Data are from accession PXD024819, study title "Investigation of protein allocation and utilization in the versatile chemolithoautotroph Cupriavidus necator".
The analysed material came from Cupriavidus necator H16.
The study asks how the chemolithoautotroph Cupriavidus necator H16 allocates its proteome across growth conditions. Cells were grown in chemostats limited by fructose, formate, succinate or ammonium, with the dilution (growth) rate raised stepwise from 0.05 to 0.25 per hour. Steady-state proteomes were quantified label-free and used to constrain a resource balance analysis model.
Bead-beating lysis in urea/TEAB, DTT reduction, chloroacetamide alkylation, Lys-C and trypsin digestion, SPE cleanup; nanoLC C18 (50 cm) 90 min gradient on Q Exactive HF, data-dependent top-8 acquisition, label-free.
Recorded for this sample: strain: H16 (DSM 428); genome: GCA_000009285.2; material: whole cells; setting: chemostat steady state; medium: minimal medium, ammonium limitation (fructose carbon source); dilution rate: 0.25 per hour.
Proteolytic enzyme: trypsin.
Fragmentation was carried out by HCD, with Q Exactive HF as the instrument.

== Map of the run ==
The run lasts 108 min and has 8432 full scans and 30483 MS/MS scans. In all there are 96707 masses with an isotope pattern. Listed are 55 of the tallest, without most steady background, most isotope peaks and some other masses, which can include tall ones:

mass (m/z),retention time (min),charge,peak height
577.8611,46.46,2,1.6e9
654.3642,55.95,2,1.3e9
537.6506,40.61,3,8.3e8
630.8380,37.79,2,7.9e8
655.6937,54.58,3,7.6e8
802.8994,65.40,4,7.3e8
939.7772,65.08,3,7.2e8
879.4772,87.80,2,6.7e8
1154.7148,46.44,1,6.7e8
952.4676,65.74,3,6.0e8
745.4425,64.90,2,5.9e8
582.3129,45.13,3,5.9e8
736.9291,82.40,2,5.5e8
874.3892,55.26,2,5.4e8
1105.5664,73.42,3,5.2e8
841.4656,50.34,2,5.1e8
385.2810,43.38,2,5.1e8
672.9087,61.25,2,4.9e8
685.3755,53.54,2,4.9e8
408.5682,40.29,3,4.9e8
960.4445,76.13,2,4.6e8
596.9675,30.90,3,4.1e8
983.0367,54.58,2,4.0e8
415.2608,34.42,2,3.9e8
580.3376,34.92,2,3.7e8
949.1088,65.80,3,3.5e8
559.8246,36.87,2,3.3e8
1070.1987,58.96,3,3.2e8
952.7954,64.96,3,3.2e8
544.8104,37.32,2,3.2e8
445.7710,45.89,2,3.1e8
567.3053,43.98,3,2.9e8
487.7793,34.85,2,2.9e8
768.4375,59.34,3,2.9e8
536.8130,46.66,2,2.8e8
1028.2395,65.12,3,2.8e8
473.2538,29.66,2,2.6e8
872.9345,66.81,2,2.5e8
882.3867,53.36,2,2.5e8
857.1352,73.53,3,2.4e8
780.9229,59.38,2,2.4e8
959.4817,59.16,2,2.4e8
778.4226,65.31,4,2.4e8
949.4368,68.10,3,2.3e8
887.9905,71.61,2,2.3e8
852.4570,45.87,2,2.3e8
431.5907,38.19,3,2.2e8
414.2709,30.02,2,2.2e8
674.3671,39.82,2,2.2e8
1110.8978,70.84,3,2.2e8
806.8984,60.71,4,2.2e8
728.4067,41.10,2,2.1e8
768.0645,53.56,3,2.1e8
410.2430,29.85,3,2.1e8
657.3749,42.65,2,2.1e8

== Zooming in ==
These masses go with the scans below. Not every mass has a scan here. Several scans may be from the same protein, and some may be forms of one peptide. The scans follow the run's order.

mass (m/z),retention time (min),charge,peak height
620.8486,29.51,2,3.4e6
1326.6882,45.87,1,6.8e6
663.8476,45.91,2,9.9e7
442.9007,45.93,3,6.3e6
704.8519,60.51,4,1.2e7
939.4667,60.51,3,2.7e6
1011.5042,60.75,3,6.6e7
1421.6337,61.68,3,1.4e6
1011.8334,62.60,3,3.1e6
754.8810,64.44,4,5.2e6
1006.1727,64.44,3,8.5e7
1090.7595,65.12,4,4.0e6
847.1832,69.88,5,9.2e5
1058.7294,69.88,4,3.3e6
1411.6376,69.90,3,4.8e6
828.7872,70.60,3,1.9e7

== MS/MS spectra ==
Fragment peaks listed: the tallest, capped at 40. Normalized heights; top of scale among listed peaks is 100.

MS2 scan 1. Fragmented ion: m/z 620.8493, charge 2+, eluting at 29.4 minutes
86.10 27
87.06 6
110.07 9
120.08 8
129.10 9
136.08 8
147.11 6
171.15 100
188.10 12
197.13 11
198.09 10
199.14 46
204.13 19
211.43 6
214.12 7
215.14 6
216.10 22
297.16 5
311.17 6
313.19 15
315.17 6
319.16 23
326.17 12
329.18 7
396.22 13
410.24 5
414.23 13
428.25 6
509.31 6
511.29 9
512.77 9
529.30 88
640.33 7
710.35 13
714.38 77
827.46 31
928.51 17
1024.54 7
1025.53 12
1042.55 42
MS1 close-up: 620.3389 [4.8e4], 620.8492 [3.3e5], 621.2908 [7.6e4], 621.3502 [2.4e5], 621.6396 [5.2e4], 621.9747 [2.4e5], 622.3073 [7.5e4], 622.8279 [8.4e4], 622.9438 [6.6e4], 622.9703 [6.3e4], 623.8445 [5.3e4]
Marked peaks: y1 +K (147.11) | y2 +G (204.13) | y3 +D (319.16) | y5 +PI (529.30) | y6++ +Q (329.18) | y7 +G (714.38) | y8 +L (827.46) | y9 +T (928.51) | y10 +N (1042.55) | b2 +VV (199.14) | b3 +N (313.19) | b4 +T (414.23) | y1-H2O (129.10) | y5-H2O (511.29) | y6-NH3 (640.33) | y10-H2O (1024.54) | y10-NH3 (1025.53) | y10-H2O++ (512.77) | b4-H2O (396.22) | b5-H2O (509.31) | a2 (171.15) | internal NT-CO (188.10) | internal TL-H2O (197.13) | internal NT-H2O (198.09) | internal VN (214.12) | internal TL (215.14) | internal NT (216.10) | internal VNT-H2O (297.16) | internal VNT (315.17) | internal PID (326.17) | internal VNTL (428.25) | immonium L/I (86.10) | immonium N (87.06)
Interpretation: VVNTLGQPIDGK
Estimated confidence: 0.99
Protein: ATP synthase subunit alpha (atpA, Q0K5M5)

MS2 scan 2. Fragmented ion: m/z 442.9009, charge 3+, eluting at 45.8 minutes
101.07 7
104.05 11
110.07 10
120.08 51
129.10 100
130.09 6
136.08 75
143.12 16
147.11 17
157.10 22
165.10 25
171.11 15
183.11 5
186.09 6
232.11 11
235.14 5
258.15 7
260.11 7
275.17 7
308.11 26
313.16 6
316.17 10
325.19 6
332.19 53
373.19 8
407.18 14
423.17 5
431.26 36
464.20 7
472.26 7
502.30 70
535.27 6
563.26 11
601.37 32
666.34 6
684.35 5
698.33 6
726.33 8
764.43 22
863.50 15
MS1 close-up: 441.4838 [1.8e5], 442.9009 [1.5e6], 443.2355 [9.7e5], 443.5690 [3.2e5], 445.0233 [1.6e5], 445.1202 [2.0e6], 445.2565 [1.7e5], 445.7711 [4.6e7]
Marked peaks: y1 +K (147.11) | y2 +Q (275.17) | y3 +G (332.19) | y4 +V (431.26) | y5 +A (502.30) | y6 +V (601.37) | y7 +Y (764.43) | y8 +V (863.50) | b2 +GV (157.10) | b4 +FC[+57.0215] (464.20) | b5 +V (563.26) | b6 +Y (726.33) | y1-NH3 (130.09) | y2-NH3 (258.15) | a2 (129.10) | a5 (535.27) | a6 (698.33) | internal VA-CO (143.12) | internal VA (171.11) | internal GQ (186.09) | internal C[+57.0215]V-CO (232.11) | internal C[+57.0215]V (260.11) | internal FC[+57.0215] (308.11) | internal VFC[+57.0215] (407.18) | internal C[+57.0215]VY (423.17) | immonium Q (101.07) | immonium F (120.08) | immonium Y (136.08)
Interpretation: GVFC[+57.0215]VYVAVGQK
Estimated confidence: 0.99
Protein: ATP synthase subunit alpha (atpA, Q0K5M5)

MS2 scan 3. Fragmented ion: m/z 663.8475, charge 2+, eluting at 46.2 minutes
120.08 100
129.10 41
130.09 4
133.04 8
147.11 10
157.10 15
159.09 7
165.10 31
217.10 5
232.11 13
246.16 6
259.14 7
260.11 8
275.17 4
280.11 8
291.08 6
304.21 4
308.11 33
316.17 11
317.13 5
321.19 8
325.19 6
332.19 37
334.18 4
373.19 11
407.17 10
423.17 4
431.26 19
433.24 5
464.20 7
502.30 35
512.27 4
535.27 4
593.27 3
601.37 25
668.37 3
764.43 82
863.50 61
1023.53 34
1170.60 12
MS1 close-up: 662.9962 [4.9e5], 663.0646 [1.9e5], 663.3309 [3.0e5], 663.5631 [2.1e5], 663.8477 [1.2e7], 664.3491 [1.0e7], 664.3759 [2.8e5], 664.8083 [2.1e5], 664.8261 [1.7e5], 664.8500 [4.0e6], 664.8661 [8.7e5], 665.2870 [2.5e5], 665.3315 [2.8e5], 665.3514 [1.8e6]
Same neutral mass as scan 2, at another charge and at about the same time. Recurring here: that scan's y1, y2, y3, y4, y5, y6, y7 and y8.
Marked peaks: y1 +K (147.11) | y2 +Q (275.17) | y3 +G (332.19) | y4 +V (431.26) | y5 +A (502.30) | y6 +V (601.37) | y7 +Y (764.43) | y8 +V (863.50) | y9 +C[+57.0215] (1023.53) | y9++ (512.27) | y10 +F (1170.60) | b2 +GV (157.10) | b4 +FC[+57.0215] (464.20) | y1-NH3 (130.09) | a2 (129.10) | internal C[+57.0215]V-CO (232.11) | internal C[+57.0215]V (260.11) | internal FC[+57.0215]-CO (280.11) | internal FC[+57.0215] (308.11) | internal YVA (334.18) | internal VFC[+57.0215] (407.17) | internal C[+57.0215]VY (423.17) | internal VYVA (433.24) | immonium F (120.08) | immonium C(cam) (133.04)
Interpretation: GVFC[+57.0215]VYVAVGQK
Estimated confidence: 0.99
Protein: ATP synthase subunit alpha (atpA, Q0K5M5)

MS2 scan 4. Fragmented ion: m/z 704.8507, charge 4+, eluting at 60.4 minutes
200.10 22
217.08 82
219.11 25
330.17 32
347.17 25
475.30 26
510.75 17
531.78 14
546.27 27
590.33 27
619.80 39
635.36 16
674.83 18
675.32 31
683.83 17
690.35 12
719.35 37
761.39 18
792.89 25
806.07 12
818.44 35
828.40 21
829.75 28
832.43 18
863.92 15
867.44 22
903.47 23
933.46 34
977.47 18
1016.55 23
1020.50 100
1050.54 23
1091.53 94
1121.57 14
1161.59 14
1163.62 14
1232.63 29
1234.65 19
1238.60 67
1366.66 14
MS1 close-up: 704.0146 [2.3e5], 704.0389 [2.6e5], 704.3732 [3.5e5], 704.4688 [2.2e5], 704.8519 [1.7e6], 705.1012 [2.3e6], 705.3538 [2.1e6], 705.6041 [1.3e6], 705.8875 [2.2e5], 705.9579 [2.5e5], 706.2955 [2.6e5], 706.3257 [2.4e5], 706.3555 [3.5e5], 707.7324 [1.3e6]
Marked peaks: y4 (475.30) | y5 +D (590.33) | y7 +LD (818.44) | y8 +D (933.46) | y9 +S (1020.50) | y9++ (510.75) | y10 +A (1091.53) | y10++ (546.27) | y11 +F (1238.60) | y11++ (619.80) | y12 +Q (1366.66) | y12++ (683.83) | y13++ +A (719.35) | y14++ +F (792.89) | y15++ +A (828.40) | y16++ +A (863.92) | y21+++ (806.07) | y22+++ +A (829.75) | y23+++ +L (867.44) | b2 +TD (217.08) | b3 +L (330.17) | b8 (977.47) | b10 +LA (1161.59) | b11 +A (1232.63) | b12++ +F (690.35) | y12-H2O++ (674.83) | y12-NH3++ (675.32) | internal AQ (200.10) | internal AF (219.11) | internal FAQ (347.17)
Interpretation: TDLAQYRELAAFAQFASDLDDATRK
Estimated confidence: 0.99
Protein: ATP synthase subunit alpha (atpA, Q0K5M5)

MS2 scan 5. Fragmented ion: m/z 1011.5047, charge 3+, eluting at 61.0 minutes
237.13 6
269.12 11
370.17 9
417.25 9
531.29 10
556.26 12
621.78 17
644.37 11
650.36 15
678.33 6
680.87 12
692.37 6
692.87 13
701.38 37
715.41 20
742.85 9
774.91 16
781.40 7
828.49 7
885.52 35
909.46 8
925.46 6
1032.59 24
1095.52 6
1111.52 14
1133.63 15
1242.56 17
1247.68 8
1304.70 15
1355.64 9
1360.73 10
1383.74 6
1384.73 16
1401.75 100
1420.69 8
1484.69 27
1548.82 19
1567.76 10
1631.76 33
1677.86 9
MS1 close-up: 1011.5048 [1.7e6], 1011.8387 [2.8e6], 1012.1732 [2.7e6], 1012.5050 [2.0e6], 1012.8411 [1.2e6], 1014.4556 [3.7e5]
Marked peaks: y3 +LER (417.25) | y4 +N (531.29) | y5 +L (644.37) | y6 +A (715.41) | y7 +L (828.49) | y8 +G (885.52) | y9 +F (1032.59) | y10 +T (1133.63) | y11 +N (1247.68) | y12 +G (1304.70) | y13 +P (1401.75) | y13++ (701.38) | y14 +F (1548.82) | y14++ (774.91) | y15 +E (1677.86) | b2 +VH (237.13) | b7 (650.36) | b8 +M (781.40) | b9 +Q (909.46) | b11 +GE (1095.52) | b12 +M[+15.9949] (1242.56) | b12++ (621.78) | b13 +L (1355.64) | b13++ (678.33) | b14 +E (1484.69) | b14++ (742.85) | b15 +F (1631.76) | y13-H2O (1383.74) | y13-NH3 (1384.73) | y13-H2O++ (692.37) | y13-NH3++ (692.87) | b15-CH4SO (1567.76) | b27-H2O++ (1420.69) | internal PGN (269.12) | internal PGNT (370.17)
Interpretation: VHGLSGVMQGEM[+15.9949]LEFPGNTFGLALNLER
Estimated confidence: 0.55
Alternatives: VHGLSGVM[+15.9949]QGEMLEFPGNTFGLALNLER - 0.45
Positional isomers that this scan does not fully resolve.
Protein: ATP synthase subunit alpha (atpA, Q0K5M5)

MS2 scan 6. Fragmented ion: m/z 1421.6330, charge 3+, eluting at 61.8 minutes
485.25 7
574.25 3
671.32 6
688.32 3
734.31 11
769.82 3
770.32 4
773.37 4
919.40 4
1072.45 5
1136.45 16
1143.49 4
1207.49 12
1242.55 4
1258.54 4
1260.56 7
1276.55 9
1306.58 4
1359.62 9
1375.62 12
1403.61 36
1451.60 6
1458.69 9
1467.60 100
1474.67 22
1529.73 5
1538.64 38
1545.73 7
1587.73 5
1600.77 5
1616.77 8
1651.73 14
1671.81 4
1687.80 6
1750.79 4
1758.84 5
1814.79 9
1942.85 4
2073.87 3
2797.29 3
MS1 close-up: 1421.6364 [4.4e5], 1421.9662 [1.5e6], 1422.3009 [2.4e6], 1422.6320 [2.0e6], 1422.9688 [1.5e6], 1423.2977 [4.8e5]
Marked peaks: y3 +YFR (485.25) | y5 +GE (671.32) | y7 +TM[+15.9949] (919.40) | y9 +GC[+57.0215] (1136.45) | y10 +A (1207.49) | y12 +PY (1467.60) | y12++ (734.31) | y13 +A (1538.64) | y13++ (769.82) | y14 +L (1651.73) | y15 +Y (1814.79) | y16 +Q (1942.85) | b11 (1276.55) | b12 +V (1375.62) | b12++ (688.32) | b14 +VA (1545.73) | b14++ (773.37) | b15 +A (1616.77) | b16 +A (1687.80) | b17 +A (1758.84) | b25++ (1306.58) | y9-CH4SO (1072.45) | y12-CH4SO (1403.61) | y14-CH4SO (1587.73) | y15-CH4SO (1750.79) | y20-NH3++ (1143.49) | b11-H2O (1258.54) | y13++ isotope (770.32)
Interpretation: LEEHGAM[+15.9949]EYTVVVAAAASDSAAMQYLAPYAGC[+57.0215]TM[+15.9949]GEYFR
Estimated confidence: 0.90
Protein: ATP synthase subunit alpha (atpA, Q0K5M5)

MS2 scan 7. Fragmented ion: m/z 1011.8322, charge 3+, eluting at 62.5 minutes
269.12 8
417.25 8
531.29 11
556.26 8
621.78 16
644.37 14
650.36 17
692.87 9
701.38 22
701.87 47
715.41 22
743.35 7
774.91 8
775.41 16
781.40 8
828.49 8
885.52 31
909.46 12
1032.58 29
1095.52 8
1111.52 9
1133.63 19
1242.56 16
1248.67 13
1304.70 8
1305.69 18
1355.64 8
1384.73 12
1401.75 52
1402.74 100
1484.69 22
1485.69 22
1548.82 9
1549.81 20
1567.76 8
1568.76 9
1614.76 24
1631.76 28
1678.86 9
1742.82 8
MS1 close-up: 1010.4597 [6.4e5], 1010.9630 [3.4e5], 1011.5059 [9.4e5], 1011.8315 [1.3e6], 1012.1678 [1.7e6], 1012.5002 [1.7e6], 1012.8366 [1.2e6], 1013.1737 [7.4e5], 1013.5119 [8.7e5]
Marked peaks: y3 +LER (417.25) | y4 +N (531.29) | y5 +L (644.37) | y6 +A (715.41) | y7 +L (828.49) | y8 +G (885.52) | y9 +F (1032.58) | y10 +T (1133.63) | y12 +GN[+0.9840] (1305.69) | y13 +P (1402.74) | y13++ (701.87) | y14 +F (1549.81) | y14++ (775.41) | y15 +E (1678.86) | b7 (650.36) | b8 +M (781.40) | b9 +Q (909.46) | b11 +GE (1095.52) | b12 +M[+15.9949] (1242.56) | b12++ (621.78) | b13 +L (1355.64) | b14 +E (1484.69) | b15 +F (1631.76) | y13-H2O (1384.73) | y13-H2O++ (692.87) | b15-CH4SO (1567.76) | b14 isotope (1485.69) | b15-CH4SO isotope (1568.76)
Interpretation: VHGLSGVMQGEM[+15.9949]LEFPGN[+0.9840]TFGLALNLER
Estimated confidence: 0.90
Protein: ATP synthase subunit alpha (atpA, Q0K5M5)

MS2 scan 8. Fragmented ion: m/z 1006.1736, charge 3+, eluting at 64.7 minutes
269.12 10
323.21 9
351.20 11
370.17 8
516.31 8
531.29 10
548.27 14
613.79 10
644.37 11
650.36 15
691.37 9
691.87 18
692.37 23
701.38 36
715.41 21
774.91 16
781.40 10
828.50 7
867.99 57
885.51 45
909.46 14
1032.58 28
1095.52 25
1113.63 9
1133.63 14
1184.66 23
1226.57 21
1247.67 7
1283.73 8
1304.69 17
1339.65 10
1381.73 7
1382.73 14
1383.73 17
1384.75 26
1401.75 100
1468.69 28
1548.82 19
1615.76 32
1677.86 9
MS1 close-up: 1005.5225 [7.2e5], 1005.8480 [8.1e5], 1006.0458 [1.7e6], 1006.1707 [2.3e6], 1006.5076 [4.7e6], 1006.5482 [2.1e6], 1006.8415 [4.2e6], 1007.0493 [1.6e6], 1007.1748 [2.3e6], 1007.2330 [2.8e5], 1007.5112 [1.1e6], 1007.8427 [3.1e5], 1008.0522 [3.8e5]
Against scan 7, the neutral mass is about 16.98 Da lighter. Shared peaks include that scan's b11, y4, y5, y6, y7, y8, y9 and y10.
Marked peaks: y4 (531.29) | y5 +L (644.37) | y6 +A (715.41) | y7 +L (828.50) | y8 +G (885.51) | y9 +F (1032.58) | y10 +T (1133.63) | y11 +N (1247.67) | y12 +G (1304.69) | y13 +P (1401.75) | y13++ (701.38) | y14 +F (1548.82) | y14++ (774.91) | y15 +E (1677.86) | b7 (650.36) | b8 +M (781.40) | b9 +Q (909.46) | b11 +GE (1095.52) | b11++ (548.27) | b12 +M (1226.57) | b12++ (613.79) | b13 +L (1339.65) | b14 +E (1468.69) | b15 +F (1615.76) | y13-H2O (1383.73) | y13-H2O++ (692.37) | internal PGN (269.12) | internal PGNT (370.17) | y13-H2O isotope (1384.75)
Interpretation: VHGLSGVMQGEMLEFPGNTFGLALNLER
Estimated confidence: 0.99
Protein: ATP synthase subunit alpha (atpA, Q0K5M5)

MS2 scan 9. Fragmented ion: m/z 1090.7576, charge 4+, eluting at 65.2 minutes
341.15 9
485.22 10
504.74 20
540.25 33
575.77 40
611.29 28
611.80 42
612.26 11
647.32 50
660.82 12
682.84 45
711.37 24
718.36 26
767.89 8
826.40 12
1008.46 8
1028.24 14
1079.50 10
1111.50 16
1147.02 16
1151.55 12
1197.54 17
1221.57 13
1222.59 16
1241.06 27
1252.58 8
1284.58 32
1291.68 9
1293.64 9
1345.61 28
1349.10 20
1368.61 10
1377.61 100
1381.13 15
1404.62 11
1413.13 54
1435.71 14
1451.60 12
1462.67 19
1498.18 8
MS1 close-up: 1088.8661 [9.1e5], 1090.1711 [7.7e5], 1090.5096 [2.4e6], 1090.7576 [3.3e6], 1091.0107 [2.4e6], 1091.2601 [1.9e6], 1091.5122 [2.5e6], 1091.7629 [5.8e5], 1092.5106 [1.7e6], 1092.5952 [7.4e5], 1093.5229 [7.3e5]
Marked peaks: y12-NH3++ (682.84) | b10-NH3 (1197.54) | b11-H2O++ (647.32)
Interpretation: LM[+15.9949]LDFVPNHMPLDHAWTDEHPGYFVHGSEEDLVRSPR
Estimated confidence: 0.15
Alternatives: KLEEHGAMEYTVVVAAAASDSAAMQYLAPYAGC[+57.0215]TMGEYFR selected as M+1 - 0.15
Different peptides fit this precursor.

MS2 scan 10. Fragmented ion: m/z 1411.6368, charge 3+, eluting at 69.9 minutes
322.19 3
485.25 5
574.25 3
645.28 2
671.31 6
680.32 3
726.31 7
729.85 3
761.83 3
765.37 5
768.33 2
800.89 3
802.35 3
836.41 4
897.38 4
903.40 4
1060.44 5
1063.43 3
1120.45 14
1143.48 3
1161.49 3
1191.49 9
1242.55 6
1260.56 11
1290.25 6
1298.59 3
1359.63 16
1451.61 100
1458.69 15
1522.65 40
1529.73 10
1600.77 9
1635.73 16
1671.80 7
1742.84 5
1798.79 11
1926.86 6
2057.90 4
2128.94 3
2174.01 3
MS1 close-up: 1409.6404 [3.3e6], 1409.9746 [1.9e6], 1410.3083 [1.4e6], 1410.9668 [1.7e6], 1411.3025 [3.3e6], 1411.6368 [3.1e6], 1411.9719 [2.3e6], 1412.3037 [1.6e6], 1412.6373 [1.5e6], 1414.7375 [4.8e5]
Marked peaks: y2 +FR (322.19) | y3 +Y (485.25) | y5 +GE (671.31) | y6 +M (802.35) | y7 +T (903.40) | y8 +C[+57.0215] (1063.43) | y9 +G (1120.45) | y10 +A (1191.49) | y12 +PY (1451.61) | y12++ (726.31) | y13 +A (1522.65) | y13++ (761.83) | y14 +L (1635.73) | y15 +Y (1798.79) | y16 +Q (1926.86) | y17 +M (2057.90) | y18 +A (2128.94) | b7 (768.33) | b8 +E (897.38) | b9 +Y (1060.44) | b10 +T (1161.49) | b11 +V (1260.56) | b12 +V (1359.63) | b12++ (680.32) | b13 +V (1458.69) | b13++ (729.85) | b14 +A (1529.73) | b14++ (765.37) | b15 +A (1600.77) | b15++ (800.89) | b16 +A (1671.80) | b16++ (836.41) | b17 +A (1742.84) | b22 (2174.01) | b25++ +MQY (1298.59) | b10-H2O (1143.48) | b11-H2O (1242.55)
Interpretation: LEEHGAMEYTVVVAAAASDSAAMQYLAPYAGC[+57.0215]TMGEYFR selected as M+2
Estimated confidence: 0.99
Protein: ATP synthase subunit alpha (atpA, Q0K5M5)

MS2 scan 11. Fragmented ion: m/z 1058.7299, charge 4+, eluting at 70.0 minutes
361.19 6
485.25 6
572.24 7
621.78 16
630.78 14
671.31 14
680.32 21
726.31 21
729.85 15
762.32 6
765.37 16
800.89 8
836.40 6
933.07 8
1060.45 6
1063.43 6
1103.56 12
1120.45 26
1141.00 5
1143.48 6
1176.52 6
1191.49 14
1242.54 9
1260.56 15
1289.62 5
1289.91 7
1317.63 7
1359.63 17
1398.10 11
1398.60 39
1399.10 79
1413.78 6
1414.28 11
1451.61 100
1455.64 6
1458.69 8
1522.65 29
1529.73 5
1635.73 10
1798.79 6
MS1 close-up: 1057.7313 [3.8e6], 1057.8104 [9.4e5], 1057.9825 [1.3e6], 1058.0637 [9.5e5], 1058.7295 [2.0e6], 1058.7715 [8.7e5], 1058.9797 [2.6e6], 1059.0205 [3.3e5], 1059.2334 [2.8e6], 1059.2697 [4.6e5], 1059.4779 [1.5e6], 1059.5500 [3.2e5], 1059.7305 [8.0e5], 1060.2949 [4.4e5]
Marked peaks: y3 +YFR (485.25) | y5 +GE (671.31) | y8 +C[+57.0215]TM (1063.43) | y9 +G (1120.45) | y10 +A (1191.49) | y12 +PY (1451.61) | y12++ (726.31) | y13 +A (1522.65) | y14 +L (1635.73) | y15 +Y (1798.79) | b9 (1060.45) | b11 +TV (1260.56) | b11++ (630.78) | b12 +V (1359.63) | b12++ (680.32) | b13 +V (1458.69) | b13++ (729.85) | b14 +A (1529.73) | b14++ (765.37) | b15++ +A (800.89) | b16++ +A (836.40) | b10-H2O (1143.48) | b10-H2O++ (572.24) | b11-H2O (1242.54) | b11-H2O++ (621.78)
Interpretation: LEEHGAMEYTVVVAAAASDSAAMQYLAPYAGC[+57.0215]TMGEYFR selected as M+1
Estimated confidence: 0.90
Protein: ATP synthase subunit alpha (atpA, Q0K5M5)

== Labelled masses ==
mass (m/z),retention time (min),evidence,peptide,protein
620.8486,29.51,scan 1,VVNTLGQPIDGK,atpA
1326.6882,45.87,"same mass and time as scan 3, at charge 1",GVFC[+57.0215]VYVAVGQK,atpA
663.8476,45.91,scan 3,GVFC[+57.0215]VYVAVGQK,atpA
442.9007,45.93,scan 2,GVFC[+57.0215]VYVAVGQK,atpA
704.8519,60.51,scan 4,TDLAQYRELAAFAQFASDLDDATRK,atpA
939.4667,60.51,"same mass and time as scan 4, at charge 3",TDLAQYRELAAFAQFASDLDDATRK,atpA
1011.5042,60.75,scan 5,VHGLSGVMQGEM[+15.9949]LEFPGNTFGLALNLER (site uncertain),atpA
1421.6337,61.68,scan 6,LEEHGAM[+15.9949]EYTVVVAAAASDSAAMQYLAPYAGC[+57.0215]TM[+15.9949]GEYFR,atpA
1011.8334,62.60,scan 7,VHGLSGVMQGEM[+15.9949]LEFPGN[+0.9840]TFGLALNLER,atpA
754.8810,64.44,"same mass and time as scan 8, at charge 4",VHGLSGVMQGEMLEFPGNTFGLALNLER,atpA
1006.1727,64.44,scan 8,VHGLSGVMQGEMLEFPGNTFGLALNLER,atpA
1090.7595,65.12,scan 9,LM[+15.9949]LDFVPNHMPLDHAWTDEHPGYFVHGSEEDLVRSPR (only a guess),-
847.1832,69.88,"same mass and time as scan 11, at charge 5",LEEHGAMEYTVVVAAAASDSAAMQYLAPYAGC[+57.0215]TMGEYFR selected as M+1,atpA
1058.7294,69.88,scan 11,LEEHGAMEYTVVVAAAASDSAAMQYLAPYAGC[+57.0215]TMGEYFR selected as M+1,atpA
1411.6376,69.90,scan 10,LEEHGAMEYTVVVAAAASDSAAMQYLAPYAGC[+57.0215]TMGEYFR selected as M+2,atpA
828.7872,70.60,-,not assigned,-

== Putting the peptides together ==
- Scans 1, 2, 3, 4, 5, 6, 7, 8, 10 and 11: 5 peptides of ATP synthase subunit alpha (atpA, Q0K5M5). These scans cover residues 41-68, 107-118, 190-201, 212-250 and 395-419 of its 513 residues.